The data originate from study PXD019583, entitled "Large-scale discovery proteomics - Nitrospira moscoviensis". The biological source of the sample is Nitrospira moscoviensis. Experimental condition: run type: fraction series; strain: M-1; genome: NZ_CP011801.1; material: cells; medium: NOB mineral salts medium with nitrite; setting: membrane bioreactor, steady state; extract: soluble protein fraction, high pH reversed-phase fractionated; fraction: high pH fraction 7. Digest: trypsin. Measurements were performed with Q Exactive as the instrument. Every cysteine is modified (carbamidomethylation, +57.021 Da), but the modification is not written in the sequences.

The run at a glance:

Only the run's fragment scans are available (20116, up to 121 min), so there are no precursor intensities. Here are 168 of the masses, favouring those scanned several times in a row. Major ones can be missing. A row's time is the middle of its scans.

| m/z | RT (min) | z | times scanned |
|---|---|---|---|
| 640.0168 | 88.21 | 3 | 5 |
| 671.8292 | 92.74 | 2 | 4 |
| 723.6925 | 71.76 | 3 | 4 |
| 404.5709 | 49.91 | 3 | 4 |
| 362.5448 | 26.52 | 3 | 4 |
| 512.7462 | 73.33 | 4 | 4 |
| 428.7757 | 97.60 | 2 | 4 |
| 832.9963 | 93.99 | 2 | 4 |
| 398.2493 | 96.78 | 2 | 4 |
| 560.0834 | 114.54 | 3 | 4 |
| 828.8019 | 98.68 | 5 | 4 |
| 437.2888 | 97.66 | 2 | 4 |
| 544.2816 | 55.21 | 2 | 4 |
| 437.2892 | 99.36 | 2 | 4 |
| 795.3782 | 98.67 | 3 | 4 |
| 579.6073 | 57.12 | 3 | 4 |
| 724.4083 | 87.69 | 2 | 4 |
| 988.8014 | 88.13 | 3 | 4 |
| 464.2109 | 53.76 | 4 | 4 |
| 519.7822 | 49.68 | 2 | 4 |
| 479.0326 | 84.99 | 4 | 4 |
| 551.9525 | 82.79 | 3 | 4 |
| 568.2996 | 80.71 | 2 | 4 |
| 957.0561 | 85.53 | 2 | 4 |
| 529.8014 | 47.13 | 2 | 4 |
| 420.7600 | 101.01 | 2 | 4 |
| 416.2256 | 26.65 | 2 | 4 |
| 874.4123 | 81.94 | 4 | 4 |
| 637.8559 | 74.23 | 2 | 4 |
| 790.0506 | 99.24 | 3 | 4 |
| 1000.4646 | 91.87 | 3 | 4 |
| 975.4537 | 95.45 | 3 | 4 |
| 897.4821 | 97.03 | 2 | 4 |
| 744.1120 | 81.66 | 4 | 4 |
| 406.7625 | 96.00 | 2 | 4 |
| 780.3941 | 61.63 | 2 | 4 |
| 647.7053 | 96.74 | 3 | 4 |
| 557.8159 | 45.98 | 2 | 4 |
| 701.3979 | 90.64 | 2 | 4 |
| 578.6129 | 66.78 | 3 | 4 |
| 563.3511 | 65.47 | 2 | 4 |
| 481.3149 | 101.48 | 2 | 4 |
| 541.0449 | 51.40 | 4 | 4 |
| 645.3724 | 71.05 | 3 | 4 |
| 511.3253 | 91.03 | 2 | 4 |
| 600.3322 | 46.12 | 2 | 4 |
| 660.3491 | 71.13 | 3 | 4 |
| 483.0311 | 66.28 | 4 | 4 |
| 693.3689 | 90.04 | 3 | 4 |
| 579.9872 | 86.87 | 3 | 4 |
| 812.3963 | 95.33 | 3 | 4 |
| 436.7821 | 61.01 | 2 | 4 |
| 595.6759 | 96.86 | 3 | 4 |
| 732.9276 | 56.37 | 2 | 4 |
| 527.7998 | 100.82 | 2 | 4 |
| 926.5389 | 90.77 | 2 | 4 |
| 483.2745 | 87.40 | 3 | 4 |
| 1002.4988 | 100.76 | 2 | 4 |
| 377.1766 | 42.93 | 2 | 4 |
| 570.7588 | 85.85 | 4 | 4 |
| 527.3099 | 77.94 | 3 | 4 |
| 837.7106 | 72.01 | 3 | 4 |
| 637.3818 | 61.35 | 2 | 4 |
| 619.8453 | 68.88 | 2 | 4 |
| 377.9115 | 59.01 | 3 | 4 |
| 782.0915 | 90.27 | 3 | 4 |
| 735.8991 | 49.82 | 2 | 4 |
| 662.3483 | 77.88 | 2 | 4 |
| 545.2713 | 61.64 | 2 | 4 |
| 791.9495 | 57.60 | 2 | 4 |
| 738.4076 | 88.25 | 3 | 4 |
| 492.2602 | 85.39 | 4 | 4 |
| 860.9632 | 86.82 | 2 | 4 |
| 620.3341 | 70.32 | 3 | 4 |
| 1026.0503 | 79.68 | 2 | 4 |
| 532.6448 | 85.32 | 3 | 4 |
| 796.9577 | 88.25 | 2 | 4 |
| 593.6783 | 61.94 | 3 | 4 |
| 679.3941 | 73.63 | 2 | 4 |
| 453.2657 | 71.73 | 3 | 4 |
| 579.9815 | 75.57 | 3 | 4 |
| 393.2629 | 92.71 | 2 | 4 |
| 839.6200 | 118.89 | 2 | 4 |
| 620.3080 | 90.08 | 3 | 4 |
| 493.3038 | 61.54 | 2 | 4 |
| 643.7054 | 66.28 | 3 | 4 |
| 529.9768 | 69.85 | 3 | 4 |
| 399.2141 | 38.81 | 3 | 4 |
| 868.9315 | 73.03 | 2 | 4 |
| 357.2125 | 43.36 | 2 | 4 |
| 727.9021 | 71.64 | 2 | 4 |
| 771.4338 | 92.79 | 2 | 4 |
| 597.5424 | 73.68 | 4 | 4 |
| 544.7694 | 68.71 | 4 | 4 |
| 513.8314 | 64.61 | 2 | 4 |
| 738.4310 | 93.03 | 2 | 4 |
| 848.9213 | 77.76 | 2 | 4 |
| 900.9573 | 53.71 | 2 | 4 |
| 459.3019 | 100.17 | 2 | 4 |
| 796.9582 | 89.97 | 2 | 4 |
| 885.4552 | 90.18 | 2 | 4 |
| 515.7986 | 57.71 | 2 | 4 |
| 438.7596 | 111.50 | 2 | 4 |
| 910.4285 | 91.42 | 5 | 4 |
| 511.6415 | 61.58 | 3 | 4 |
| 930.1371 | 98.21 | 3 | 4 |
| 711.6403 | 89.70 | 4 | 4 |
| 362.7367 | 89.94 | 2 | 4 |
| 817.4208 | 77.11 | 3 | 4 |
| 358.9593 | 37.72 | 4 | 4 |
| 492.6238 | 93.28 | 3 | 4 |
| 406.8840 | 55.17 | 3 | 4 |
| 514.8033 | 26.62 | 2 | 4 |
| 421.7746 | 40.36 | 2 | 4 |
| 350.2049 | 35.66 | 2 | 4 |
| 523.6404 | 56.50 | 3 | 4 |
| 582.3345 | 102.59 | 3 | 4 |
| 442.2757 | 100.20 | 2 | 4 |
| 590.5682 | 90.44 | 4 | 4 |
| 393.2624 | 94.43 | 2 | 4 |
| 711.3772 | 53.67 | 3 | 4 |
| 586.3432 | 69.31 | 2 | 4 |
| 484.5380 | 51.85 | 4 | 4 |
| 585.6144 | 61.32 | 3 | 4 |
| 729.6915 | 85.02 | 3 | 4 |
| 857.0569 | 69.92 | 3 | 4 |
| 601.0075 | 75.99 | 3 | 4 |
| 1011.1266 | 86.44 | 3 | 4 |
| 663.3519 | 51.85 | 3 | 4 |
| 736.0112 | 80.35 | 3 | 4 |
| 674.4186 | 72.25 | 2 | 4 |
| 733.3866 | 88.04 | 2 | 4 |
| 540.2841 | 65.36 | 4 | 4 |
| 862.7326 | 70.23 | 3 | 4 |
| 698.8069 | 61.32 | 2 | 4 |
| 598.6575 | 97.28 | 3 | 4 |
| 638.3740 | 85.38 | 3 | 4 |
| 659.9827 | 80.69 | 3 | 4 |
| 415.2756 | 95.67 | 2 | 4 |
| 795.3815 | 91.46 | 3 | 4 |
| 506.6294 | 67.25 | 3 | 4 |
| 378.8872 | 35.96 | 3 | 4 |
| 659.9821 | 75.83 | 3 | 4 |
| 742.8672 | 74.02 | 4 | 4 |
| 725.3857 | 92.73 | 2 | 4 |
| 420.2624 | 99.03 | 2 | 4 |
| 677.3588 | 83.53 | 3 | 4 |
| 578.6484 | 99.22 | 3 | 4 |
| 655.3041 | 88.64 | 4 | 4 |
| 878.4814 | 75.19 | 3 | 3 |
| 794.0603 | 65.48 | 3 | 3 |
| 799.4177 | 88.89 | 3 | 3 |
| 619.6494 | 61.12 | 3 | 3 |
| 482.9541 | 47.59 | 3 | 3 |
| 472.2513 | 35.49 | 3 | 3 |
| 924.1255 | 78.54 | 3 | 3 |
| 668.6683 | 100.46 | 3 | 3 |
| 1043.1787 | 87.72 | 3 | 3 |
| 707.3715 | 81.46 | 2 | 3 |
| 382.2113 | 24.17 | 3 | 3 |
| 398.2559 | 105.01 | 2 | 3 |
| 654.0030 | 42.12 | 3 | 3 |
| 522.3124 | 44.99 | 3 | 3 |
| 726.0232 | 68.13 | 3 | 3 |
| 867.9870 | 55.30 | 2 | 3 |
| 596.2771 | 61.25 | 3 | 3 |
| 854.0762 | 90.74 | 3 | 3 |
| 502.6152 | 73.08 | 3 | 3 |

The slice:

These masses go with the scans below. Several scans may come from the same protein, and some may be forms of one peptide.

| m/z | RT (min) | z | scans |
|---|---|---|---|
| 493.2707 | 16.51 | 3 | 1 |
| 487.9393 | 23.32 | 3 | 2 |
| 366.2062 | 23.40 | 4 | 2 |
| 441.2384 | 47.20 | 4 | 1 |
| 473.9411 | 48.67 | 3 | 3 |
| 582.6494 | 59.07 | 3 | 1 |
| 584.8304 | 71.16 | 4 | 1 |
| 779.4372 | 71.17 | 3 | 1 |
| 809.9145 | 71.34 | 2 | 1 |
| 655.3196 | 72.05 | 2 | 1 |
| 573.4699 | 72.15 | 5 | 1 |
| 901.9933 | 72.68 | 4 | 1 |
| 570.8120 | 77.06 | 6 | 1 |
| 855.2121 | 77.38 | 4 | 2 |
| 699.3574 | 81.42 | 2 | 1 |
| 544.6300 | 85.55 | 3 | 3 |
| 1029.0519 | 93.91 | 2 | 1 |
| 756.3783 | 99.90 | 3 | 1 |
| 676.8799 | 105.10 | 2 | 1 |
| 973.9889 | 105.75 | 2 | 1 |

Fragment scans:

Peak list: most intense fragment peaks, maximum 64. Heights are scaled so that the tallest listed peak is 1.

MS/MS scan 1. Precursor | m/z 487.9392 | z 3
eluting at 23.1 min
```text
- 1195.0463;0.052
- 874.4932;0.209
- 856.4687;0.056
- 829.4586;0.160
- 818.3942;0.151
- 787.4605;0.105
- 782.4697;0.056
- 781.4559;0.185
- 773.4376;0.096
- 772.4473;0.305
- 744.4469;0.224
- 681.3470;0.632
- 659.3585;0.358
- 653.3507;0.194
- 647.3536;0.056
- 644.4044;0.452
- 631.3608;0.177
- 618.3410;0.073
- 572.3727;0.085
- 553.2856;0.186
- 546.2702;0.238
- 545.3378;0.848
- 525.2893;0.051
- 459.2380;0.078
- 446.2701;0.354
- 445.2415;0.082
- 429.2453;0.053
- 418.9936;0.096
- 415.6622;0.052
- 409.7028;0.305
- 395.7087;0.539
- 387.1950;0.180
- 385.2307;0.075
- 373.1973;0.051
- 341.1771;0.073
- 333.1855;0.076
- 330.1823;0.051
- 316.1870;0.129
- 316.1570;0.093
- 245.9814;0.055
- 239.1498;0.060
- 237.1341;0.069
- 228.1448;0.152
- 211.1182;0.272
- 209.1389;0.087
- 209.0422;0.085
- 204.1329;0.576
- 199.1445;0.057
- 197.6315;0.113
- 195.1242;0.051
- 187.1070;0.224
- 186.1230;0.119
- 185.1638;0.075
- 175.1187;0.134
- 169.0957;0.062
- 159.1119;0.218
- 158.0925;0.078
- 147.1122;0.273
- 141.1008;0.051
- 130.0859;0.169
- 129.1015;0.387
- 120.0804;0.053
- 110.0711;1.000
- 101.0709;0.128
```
Ions assigned: immonium H (110.07), y5 (545.34), b6 (681.35), y6 (644.40), y4 (446.27), b7++ (409.70), b2-NH3 (211.12), a6 (653.35), b5 (553.29), y7 (781.46), b2 (228.14), b7 (818.39), y1 (175.12), immonium Q (101.07), y3-NH3 (316.16), int. HV-CO (209.14), y1-NH3 (158.09), b8++ (459.24), y3 (333.19), b6++ (341.18), int. HV (237.13), int. VV (199.14), y4-NH3 (429.25), a5 (525.29)
Call: ARPPMQHVVITGR [high]

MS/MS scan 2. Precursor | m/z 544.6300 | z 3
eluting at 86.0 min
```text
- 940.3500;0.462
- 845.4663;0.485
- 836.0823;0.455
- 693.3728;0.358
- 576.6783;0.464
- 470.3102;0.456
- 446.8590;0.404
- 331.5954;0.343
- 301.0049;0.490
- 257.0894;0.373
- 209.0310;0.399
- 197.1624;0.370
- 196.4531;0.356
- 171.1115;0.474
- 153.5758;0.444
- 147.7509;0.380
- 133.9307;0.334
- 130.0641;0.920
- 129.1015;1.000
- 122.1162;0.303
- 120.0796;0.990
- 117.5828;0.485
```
Ions assigned: -
Call: no confident match

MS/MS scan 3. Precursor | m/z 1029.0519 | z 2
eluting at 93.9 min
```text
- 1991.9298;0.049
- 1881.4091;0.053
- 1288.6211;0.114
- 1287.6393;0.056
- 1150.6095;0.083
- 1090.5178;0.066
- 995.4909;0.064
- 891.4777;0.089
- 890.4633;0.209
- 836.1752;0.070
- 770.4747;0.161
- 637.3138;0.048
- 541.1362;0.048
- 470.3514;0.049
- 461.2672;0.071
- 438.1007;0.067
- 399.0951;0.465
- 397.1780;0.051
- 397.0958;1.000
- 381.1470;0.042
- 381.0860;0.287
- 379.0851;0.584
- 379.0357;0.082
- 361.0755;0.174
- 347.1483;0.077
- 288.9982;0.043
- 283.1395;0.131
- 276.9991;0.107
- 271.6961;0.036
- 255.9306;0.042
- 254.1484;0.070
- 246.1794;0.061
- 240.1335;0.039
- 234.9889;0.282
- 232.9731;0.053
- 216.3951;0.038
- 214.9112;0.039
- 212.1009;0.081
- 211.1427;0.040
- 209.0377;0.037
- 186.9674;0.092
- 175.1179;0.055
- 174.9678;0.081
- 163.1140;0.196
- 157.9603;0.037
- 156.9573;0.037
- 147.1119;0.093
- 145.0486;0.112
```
Ions assigned: y7 (770.47), y1 (147.11), y10 (1150.61), y4 (461.27), b3-H2O (254.15), y2 (246.18), b11 (1287.64)
Call: LSAFFDILHQDPVLSQVK [fairly high]

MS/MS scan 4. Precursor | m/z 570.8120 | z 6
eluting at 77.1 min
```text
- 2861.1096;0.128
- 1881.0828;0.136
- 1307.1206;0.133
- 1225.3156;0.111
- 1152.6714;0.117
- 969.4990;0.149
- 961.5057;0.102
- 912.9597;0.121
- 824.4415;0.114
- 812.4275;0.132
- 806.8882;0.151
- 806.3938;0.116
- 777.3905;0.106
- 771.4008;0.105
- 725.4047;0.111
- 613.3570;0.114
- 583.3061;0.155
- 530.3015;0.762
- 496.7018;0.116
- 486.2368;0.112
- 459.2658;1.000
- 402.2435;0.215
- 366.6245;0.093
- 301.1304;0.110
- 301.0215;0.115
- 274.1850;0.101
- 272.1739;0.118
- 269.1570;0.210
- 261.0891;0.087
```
Ions assigned: y5 (459.27), y6 (530.30), y4 (402.24), b16++ M+1 (806.89), b16++ (806.39), b10++ (486.24), b8 (777.39), y2 (274.19)
Call: GGSIPHEVHGLFGGEHVLLKPAVDGTGIIAGGAVR selected as M+2 [low]

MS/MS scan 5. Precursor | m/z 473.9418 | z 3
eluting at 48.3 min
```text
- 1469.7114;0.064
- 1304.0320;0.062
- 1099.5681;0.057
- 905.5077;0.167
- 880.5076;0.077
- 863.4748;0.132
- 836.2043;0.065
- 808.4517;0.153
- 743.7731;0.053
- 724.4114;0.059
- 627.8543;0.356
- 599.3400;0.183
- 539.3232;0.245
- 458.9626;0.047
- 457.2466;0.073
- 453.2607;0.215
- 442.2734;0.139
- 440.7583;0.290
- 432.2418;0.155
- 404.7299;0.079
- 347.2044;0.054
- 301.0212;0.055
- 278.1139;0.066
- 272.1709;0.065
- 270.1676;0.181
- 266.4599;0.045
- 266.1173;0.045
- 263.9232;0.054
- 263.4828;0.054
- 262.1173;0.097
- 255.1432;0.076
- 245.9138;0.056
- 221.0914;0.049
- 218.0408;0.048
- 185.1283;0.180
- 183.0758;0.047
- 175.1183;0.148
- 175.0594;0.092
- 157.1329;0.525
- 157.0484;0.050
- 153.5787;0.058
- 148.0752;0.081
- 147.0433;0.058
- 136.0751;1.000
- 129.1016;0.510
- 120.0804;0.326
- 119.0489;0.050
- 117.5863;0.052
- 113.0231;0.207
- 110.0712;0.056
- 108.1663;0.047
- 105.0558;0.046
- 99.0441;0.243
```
Ions assigned: a2 (157.13), y5 (539.32), y9++ (453.26), y5++ (270.17), b2 (185.13), y9 (905.51), b9-H2O++ (432.24), y8 (808.45), y1 (175.12), y4 (442.27), b9-H2O (863.47), y8++ (404.73), y2-NH3 (255.14), y2 (272.17), y7-H2O++ (347.20)
Call: ALAMKPPTAPGLPR [high]

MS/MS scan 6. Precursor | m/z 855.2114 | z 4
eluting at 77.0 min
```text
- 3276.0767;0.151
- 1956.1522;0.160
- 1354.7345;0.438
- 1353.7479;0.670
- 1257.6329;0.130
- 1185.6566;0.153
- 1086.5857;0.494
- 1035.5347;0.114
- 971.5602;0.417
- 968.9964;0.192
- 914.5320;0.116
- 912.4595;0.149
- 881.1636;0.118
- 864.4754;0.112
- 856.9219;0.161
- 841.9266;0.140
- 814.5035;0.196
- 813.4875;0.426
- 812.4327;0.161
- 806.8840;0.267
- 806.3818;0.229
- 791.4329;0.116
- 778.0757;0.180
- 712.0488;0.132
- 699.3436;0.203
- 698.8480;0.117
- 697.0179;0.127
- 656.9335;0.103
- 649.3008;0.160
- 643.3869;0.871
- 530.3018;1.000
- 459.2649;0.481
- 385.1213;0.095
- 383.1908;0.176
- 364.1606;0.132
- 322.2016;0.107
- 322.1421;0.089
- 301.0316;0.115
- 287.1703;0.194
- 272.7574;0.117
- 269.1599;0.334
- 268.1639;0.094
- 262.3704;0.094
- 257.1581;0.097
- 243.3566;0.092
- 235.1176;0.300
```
Ions assigned: y6 (530.30), y7 (643.39), y15 (1353.75), y12 (1086.59), y5 (459.26), y9 (813.49), y11 (971.56), int. PH (235.12), b16++ M+1 (806.88), b16++ (806.38), b19++ (969.00), b23+++ (778.08), int. PAVD (383.19), y13 (1185.66), b18++ (912.46), int. PHE (364.16), y27+++ (881.16), y10 (914.53), y7++ (322.20), y2-NH3 (257.16), int. PAV (268.16)
Call: GGSIPHEVHGLFGGEHVLLKPAVDGTGIIAGGAVR [fairly high]

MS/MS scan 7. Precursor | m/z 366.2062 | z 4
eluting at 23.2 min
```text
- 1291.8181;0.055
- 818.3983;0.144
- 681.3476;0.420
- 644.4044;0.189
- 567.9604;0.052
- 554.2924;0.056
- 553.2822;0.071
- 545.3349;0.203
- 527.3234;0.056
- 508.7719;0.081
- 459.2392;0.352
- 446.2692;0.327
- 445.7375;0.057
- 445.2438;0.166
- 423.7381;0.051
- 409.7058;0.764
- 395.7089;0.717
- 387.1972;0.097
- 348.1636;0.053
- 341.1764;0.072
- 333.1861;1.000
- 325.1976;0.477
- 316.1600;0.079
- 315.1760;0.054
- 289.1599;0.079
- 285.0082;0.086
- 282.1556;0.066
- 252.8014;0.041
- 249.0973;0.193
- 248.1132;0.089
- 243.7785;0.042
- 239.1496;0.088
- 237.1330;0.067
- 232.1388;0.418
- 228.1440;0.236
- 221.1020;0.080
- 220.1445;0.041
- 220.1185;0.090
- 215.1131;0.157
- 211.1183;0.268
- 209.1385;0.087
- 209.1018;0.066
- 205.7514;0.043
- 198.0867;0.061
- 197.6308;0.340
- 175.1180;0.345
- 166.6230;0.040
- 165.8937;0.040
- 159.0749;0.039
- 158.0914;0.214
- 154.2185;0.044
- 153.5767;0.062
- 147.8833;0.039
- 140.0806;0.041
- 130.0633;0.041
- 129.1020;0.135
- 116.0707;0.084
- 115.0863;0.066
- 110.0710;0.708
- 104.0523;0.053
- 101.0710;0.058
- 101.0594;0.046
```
Same neutral mass as scan 1, in a different charge state and at about the same time. Recurring here: scan 1's b7, b7++, b8++, y1, y3, y4, y5 and y6.
Ions assigned: y3 (333.19), b7++ (409.71), immonium H (110.07), b3 (325.20), b6 (681.35), y2 (232.14), b8++ (459.24), y1 (175.12), y4 (446.27), b2-NH3 (211.12), b2 (228.14), y1-NH3 (158.09), y5 (545.33), y6 (644.40), y2-NH3 (215.11), b7 (818.40), int. HV-CO (209.14), b9++ (508.77), y3-NH3 (316.16), b6++ (341.18), b5 (553.28), int. HV (237.13), immonium Q (101.07), y5-H2O (527.32), y3-H2O (315.18), immonium M (104.05), int. TG (159.07)
Call: ARPPMQHVVITGR [high]

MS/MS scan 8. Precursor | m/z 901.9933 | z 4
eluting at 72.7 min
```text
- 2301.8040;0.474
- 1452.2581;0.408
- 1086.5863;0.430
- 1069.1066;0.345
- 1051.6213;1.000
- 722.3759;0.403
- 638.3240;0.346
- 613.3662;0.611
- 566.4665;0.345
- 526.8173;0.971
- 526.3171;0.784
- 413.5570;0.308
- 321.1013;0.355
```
Ions assigned: y11 (1051.62), y11++ M+1 (526.82), y11++ (526.32), y6 (613.37), y22++ (1069.11)
Call: IVSQTSFDLVAYAAPQEKPAAPAPVPAAAKPAQLGK selected as M+2 [low]

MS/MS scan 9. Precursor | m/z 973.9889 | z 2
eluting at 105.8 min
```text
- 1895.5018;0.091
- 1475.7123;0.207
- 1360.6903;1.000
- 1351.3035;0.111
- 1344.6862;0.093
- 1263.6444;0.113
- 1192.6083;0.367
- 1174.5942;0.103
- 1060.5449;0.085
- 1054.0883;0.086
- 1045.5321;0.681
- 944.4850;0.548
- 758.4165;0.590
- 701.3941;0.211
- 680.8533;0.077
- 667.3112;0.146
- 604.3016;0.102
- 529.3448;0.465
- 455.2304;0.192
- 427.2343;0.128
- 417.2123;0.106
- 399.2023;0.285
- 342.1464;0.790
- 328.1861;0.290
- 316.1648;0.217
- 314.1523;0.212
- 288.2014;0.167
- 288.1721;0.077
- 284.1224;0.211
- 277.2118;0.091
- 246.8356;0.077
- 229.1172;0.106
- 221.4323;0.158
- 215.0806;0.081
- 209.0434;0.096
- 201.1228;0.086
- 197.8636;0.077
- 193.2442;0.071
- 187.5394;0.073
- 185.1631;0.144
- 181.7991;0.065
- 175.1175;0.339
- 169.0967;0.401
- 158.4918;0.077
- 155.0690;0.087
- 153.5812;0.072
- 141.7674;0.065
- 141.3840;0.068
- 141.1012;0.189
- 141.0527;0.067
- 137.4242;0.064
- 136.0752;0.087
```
Ions assigned: y12 (1360.69), y9 (1045.53), y7 (758.42), y8 (944.49), y4 (529.34), int. PA (169.10), y10 (1192.61), y1 (175.12), int. VID (328.19), int. PAF (316.16), y6 (701.39), int. DPA (284.12), y13 (1475.71), int. PA-CO (141.10), y2 (288.20), y11 (1263.64), int. ID (229.12), int. PAFT (417.21), y10-H2O (1174.59), int. ID-CO (201.12), y12++ (680.85)
Call: CVVIDPAFTWGGDQLLR [high]

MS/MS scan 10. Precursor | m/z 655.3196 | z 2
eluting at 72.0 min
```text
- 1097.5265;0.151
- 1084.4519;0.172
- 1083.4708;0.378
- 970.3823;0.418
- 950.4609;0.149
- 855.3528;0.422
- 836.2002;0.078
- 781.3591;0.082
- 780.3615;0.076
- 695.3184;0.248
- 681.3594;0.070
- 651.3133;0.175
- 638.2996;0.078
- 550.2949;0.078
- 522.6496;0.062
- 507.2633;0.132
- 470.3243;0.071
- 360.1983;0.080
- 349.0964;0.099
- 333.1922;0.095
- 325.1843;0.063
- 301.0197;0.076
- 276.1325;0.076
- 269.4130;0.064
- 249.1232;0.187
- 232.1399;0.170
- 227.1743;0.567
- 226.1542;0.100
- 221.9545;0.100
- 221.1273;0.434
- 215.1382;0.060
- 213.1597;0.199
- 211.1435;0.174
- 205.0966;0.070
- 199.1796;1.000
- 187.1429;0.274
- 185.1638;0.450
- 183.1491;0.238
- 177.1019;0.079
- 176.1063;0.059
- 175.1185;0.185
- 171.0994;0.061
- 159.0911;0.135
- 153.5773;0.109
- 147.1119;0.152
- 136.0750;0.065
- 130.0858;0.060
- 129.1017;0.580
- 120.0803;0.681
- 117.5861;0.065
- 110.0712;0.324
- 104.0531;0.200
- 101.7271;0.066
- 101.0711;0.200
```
Ions assigned: a2 (199.18), immonium F (120.08), b2 (227.17), y7 (855.35), y8 (970.38), y9 (1083.47), y6 (695.32), immonium M (104.05), immonium Q (101.07), y1 (175.12), y2 (232.14), b8 (950.46), y4 (507.26), int. CGM (349.10), y3 (360.20), y5 (638.30), int. FQ (276.13)
Call: LLLDCGMFQGR [high]

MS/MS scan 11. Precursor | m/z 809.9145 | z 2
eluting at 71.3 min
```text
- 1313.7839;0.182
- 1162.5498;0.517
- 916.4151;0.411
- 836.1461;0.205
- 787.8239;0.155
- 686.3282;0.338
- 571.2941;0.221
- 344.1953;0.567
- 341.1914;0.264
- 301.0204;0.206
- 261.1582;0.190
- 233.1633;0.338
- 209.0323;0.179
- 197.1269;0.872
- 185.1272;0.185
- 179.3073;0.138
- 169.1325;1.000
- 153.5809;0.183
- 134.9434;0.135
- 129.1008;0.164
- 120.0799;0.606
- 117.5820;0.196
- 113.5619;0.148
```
Ions assigned: immonium F (120.08), int. PVF (344.20), y10 (1162.55), y8 (916.42), a2 (233.16), y6 (686.33), y3 (341.19), y5 (571.29), b2 (261.16), y1-H2O (129.10)
Call: FIPVFVTEN[Deamidated]MVGHK [fairly high]

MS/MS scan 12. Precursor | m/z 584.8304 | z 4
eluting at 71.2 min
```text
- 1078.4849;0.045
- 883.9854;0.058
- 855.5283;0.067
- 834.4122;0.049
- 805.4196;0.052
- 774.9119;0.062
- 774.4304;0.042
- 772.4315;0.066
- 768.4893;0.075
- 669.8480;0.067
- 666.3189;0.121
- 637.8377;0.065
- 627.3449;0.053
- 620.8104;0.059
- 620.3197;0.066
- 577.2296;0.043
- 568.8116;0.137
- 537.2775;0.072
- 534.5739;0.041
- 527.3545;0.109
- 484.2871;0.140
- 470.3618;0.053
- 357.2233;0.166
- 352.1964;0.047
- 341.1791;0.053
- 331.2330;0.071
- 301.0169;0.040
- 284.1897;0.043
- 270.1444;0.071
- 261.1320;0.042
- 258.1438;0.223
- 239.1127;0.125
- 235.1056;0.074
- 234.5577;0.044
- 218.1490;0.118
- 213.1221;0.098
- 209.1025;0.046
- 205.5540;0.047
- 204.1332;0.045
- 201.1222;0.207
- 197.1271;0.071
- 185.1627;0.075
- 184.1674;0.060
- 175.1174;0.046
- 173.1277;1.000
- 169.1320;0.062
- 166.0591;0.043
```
Ions assigned: a2 (173.13), int. SAV (258.14), b2 (201.12), y2 (218.15), y5 (527.35), y8 (768.49), y3 (331.23), b3-H2O (270.14), int. PV (197.13), y9 (855.53), int. PV-CO (169.13), y15-NH3++ (774.91), b4-H2O (341.18), int. HA (209.10), y15-H2O++ (774.43)
Call: SLSAVLLSHAHIDHSGALPVLAK [fairly high]

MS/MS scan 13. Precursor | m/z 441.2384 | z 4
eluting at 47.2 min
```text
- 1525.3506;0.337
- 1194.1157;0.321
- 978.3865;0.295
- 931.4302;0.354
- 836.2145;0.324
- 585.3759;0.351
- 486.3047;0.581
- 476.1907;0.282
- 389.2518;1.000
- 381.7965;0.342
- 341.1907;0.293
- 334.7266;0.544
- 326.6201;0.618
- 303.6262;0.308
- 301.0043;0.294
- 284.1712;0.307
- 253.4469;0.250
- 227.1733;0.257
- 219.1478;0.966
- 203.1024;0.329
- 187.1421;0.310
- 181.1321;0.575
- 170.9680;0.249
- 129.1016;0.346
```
Ions assigned: b3 (389.25), b4 (486.30), y8 (931.43), b5 (585.38), y1-H2O (129.10), y2 (284.17), y3 (341.19)
Call: KFIPVFVTENM[Oxidation]VGHK [fairly high]

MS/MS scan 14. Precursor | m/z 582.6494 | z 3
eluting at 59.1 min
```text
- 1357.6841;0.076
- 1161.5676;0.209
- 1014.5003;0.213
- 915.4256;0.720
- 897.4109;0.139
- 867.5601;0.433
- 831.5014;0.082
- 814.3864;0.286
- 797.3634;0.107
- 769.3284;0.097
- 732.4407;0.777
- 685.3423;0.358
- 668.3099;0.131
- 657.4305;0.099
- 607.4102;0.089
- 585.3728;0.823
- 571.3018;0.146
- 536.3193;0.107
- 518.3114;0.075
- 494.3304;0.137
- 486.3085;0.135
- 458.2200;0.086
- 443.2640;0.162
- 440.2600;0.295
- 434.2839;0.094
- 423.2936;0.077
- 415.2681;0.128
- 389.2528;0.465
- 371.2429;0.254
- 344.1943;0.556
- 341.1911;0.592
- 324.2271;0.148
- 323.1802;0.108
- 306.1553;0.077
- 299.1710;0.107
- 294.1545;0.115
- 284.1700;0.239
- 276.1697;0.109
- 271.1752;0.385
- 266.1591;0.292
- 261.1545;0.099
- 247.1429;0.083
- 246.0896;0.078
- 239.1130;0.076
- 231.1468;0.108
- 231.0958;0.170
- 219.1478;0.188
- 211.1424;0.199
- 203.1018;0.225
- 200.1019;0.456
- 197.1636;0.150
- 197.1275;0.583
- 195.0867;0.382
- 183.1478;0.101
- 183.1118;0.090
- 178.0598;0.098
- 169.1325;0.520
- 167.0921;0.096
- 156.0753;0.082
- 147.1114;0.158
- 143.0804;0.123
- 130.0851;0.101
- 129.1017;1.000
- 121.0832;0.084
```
Against scan 13, this peptide measures about 16.00 Da lighter. The peaks in common include that scan's b3, b4, b5, y2 and y3. Shifted by that mass: that scan's y8 to 915.43.
Ions assigned: y1-H2O (129.10), b5 (585.37), b6 (732.44), y8 (915.43), y3 (341.19), int. PV (197.13), int. PVF (344.19), int. PV-CO (169.13), b3 (389.25), int. GH (195.09), y6 (685.34), y4 (440.26), y2-H2O (266.16), y7 (814.39), b3-H2O (371.24), y2 (284.17), int. TE-CO (203.10), y9 (1014.50), y10 (1161.57), int. IP (211.14), int. VF-CO (219.15), int. TE (231.10), int. PVFV (443.26), y1 (147.11), y5 (571.30), y8-H2O (897.41), b4 (486.31), y6-NH3 (668.31), int. VGH (294.15), b2 (276.17), y3-H2O (323.18), y7-NH3 (797.36), y1-NH3 (130.09), int. IP-CO (183.15), int. GH-CO (167.09), y8++ (458.22), int. VF (247.14), b7 (831.50), int. NM (246.09), y12 (1357.68)
Call: KFIPVFVTENMVGHK [high]
Likely co-fragmented peptide: AAGVPLIVAINK, charge 2, m/z 583.37; its peaks: b2 (143.08), b3 (200.10), y2 (261.15), b4 (299.17), y6 (657.43), y8 (867.56)

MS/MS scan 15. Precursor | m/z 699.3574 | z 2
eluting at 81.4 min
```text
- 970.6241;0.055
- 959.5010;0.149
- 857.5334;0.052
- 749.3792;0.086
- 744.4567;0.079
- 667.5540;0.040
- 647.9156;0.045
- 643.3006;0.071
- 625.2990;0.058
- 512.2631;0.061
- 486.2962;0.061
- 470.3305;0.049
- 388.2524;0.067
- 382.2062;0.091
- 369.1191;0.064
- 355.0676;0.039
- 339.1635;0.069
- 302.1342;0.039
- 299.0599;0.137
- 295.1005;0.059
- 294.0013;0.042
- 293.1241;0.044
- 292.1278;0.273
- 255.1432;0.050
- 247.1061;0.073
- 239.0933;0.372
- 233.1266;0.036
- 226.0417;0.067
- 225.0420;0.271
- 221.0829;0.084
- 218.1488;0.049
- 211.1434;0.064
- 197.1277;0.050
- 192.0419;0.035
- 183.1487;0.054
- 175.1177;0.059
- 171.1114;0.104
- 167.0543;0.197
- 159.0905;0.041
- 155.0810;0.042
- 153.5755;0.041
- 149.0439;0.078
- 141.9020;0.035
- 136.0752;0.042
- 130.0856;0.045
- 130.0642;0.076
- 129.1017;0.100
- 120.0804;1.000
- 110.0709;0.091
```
Ions assigned: immonium F (120.08), b3 (292.13), y1-H2O (129.10), y7 (749.38), y2 (218.15), y1-NH3 (130.09), int. TEA (302.13)
Call: SGFFPLTEAMVAK [fairly high]

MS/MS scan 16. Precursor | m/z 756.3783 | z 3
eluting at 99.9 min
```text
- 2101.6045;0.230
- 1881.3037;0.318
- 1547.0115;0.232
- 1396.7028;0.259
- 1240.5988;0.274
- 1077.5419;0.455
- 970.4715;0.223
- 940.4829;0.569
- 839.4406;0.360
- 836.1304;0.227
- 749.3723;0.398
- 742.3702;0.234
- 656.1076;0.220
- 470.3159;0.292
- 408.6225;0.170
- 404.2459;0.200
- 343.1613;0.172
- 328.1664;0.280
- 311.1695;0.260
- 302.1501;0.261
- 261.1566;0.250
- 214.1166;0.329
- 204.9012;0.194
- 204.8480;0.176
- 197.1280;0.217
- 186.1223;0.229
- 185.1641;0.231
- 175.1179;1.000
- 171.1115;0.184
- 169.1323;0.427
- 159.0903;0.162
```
Ions assigned: y1 (175.12), y8 (940.48), y9 (1077.54), y13++ (749.37), y7 (839.44), b3 (328.17), y10 (1240.60), int. PVN (311.17), y12 (1396.70), int. NVE (343.16)
Call: MPVNVEVTGVYHTAALFFDR selected as M+1 [medium]; else MPVN[Deamidated]VEVTGVYHTAALFFDR [very low]

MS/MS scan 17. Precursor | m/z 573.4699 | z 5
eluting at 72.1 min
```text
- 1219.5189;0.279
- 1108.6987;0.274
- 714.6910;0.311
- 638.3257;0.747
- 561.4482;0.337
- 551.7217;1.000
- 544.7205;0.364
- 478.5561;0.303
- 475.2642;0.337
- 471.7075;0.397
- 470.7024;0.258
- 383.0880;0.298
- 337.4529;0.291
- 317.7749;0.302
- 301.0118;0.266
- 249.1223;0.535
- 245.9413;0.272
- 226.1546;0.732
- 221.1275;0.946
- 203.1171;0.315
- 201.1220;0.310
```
Ions assigned: -
Call: none found

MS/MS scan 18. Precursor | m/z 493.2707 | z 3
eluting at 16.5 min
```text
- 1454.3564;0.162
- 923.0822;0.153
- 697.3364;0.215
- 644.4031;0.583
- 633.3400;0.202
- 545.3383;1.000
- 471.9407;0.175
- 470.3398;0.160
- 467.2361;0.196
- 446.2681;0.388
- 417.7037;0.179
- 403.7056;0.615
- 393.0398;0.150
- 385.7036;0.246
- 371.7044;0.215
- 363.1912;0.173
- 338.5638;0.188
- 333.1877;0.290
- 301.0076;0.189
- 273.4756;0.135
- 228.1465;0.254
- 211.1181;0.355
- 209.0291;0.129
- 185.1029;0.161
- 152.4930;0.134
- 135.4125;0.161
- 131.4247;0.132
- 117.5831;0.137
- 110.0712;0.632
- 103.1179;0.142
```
Against scan 1, the neutral mass is about 15.99 Da heavier. Recurring here: that scan's b2, y3, y4, y5 and y6. Shifted by that mass, divided by the ion's charge: scan 1's b6 to 697.34, b7++ to 417.70, b8++ to 467.24.
Ions assigned: y5 (545.34), immonium H (110.07), y6 (644.40), y4 (446.27), b2-NH3 (211.12), y3 (333.19), b2 (228.15), b6 (697.34), b6-CH4SO (633.34), b8++ (467.24), b7++ (417.70), prec-CH4SO+++ (471.94)
Call: ARPPM[Oxidation]QHVVITGR [high]

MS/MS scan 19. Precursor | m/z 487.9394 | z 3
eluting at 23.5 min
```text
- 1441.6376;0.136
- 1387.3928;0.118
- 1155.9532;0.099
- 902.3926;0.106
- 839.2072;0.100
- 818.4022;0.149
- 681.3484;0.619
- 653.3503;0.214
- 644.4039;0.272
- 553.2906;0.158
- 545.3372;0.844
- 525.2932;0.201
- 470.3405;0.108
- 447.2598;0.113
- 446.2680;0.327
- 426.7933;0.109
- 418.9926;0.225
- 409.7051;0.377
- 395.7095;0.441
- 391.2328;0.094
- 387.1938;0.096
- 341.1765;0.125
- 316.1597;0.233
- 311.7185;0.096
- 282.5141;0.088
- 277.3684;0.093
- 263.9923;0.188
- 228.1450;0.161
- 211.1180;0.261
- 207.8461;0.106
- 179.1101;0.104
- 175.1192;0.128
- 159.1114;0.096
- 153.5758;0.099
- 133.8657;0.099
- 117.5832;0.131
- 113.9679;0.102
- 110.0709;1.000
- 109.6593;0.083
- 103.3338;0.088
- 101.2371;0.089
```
The same precursor as scan 1 and at about the same time. The peaks in common include that scan's b6, b6++, b7, b7++, y1, y4, y5 and y6.
Ions assigned: immonium H (110.07), y5 (545.34), b6 (681.35), b7++ (409.71), y4 (446.27), y6 (644.40), b2-NH3 (211.12), y3-NH3 (316.16), a6 (653.35), a5 (525.29), b2 (228.15), b5 (553.29), b7 (818.40), y1 (175.12), b6++ (341.18), y7++ (391.23)
Call: ARPPMQHVVITGR [high]

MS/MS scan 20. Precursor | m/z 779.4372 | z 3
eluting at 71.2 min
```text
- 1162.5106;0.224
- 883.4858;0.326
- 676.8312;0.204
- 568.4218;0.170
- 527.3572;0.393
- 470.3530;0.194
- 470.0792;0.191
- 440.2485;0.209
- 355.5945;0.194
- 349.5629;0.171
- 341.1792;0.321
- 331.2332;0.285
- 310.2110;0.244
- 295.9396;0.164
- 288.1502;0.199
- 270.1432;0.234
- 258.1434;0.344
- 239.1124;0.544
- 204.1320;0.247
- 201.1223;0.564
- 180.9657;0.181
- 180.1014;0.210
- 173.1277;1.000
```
The same neutral mass as scan 12, in a different charge state and at about the same time. The peaks in common include that scan's b2, y3 and y5.
Ions assigned: a2 (173.13), b2 (201.12), y5 (527.36), int. SAV (258.14), y17++ (883.49), b4-H2O (341.18), y3 (331.23), int. LPV (310.21), b3-H2O (270.14), b5-H2O (440.25)
Call: SLSAVLLSHAHIDHSGALPVLAK [low]

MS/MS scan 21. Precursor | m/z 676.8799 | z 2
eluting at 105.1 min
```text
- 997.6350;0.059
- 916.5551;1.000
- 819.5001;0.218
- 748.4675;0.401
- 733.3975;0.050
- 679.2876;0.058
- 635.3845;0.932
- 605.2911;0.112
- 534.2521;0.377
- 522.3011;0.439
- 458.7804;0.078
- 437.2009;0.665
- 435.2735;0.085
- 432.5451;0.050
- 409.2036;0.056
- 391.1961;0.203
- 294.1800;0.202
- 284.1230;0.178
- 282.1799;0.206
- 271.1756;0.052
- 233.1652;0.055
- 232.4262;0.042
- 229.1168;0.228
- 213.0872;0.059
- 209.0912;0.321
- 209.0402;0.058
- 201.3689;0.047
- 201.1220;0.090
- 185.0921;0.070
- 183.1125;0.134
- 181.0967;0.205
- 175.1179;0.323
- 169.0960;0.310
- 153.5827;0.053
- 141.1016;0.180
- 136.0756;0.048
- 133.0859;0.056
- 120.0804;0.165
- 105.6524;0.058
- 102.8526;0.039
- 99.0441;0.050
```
Ions assigned: y8 (916.56), y5 (635.38), b4 (437.20), y4 (522.30), y6 (748.47), b5 (534.25), y1 (175.12), b2 (209.09), int. PA (169.10), int. ID (229.12), y7 (819.50), int. PAI (282.18), a2 (181.10), a3 (294.18), int. PA-CO (141.10), int. DPA (284.12), immonium F (120.08), int. LS-H2O (183.11), b6 (605.29), int. LS (201.12), y3 (435.27), y8++ (458.78), int. DP-CO (185.09), int. DP (213.09), a4 (409.20), y2-NH3 (271.18)
Call: [Gln->pyro-Glu]-QPIDPAILSFLR [high]

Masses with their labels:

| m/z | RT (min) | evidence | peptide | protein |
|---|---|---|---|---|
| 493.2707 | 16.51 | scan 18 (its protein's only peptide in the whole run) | ARPPM[Oxidation]QHVVITGR | cobO (rests on one peptide) |
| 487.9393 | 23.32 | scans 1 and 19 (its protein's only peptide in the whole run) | ARPPMQHVVITGR | cobO (rests on one peptide) |
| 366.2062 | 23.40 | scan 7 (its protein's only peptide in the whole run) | ARPPMQHVVITGR | cobO (rests on one peptide) |
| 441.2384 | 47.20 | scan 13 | KFIPVFVTENM[Oxidation]VGHK | rpsS |
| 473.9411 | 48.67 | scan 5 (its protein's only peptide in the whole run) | ALAMKPPTAPGLPR | Putative Murein hydrolase EnvC (A0A0K2GG90) (rests on one peptide) |
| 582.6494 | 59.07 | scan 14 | KFIPVFVTENMVGHK | rpsS |
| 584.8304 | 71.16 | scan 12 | SLSAVLLSHAHIDHSGALPVLAK | Putative RNA-metabolising metallo-beta-lactamase (A0A0K2G6T0) |
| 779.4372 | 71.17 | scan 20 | SLSAVLLSHAHIDHSGALPVLAK (uncertain) | Putative RNA-metabolising metallo-beta-lactamase (A0A0K2G6T0), if the peptide is right |
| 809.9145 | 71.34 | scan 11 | FIPVFVTEN[Deamidated]MVGHK | rpsS |
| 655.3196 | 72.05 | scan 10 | LLLDCGMFQGR | Putative RNA-metabolising metallo-beta-lactamase (A0A0K2G6T0) |
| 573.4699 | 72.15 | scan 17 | unknown | - |
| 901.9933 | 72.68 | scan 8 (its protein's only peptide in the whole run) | IVSQTSFDLVAYAAPQEKPAAPAPVPAAAKPAQLGK selected as M+2 (uncertain) | Putative Type IV pilus biogenesis protein PilO (A0A0K2GAP1), if the peptide is right (rests on one peptide) |
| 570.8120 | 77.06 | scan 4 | GGSIPHEVHGLFGGEHVLLKPAVDGTGIIAGGAVR selected as M+2 (uncertain) | rpsE, if the peptide is right |
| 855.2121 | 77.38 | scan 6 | GGSIPHEVHGLFGGEHVLLKPAVDGTGIIAGGAVR | rpsE |
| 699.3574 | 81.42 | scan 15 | SGFFPLTEAMVAK | pstS |
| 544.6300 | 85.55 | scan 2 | unknown | - |
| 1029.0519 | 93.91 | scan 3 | LSAFFDILHQDPVLSQVK | glgX |
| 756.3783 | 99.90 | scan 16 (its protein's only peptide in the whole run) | MPVNVEVTGVYHTAALFFDR selected as M+1 (uncertain) | Putative Type IV pilus biogenesis protein PilO (A0A0K2GAP1) (rests on one peptide) |
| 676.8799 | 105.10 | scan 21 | [Gln->pyro-Glu]-QPIDPAILSFLR | pstS |
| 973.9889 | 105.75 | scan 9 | CVVIDPAFTWGGDQLLR | glgX |

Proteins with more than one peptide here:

- Scans 3 and 9: 2 peptides of Glycogen operon protein GlgX-like protein (glgX, A0A0K2GH55). These scans cover residues 143-159 and 369-386 of its 715 residues.
- Scans 10 and 12: 2 peptides of Putative RNA-metabolising metallo-beta-lactamase (NITMOv2_0242, A0A0K2G6T0). These scans cover residues 26-36 and 53-75 of its 465 residues. Scan 20 may belong here too.
- Scans 11, 13 and 14: 2 peptides of Small ribosomal subunit protein uS19 (rpsS, A0A0K2G9L0). These scans cover residues 56-70 of its 95 residues.
- Scans 15 and 21: 2 peptides of Phosphate ABC transporter, periplasmic phosphate-binding protein (pstS, A0A0K2GC49). These scans cover residues 314-325 and 339-351 of its 370 residues.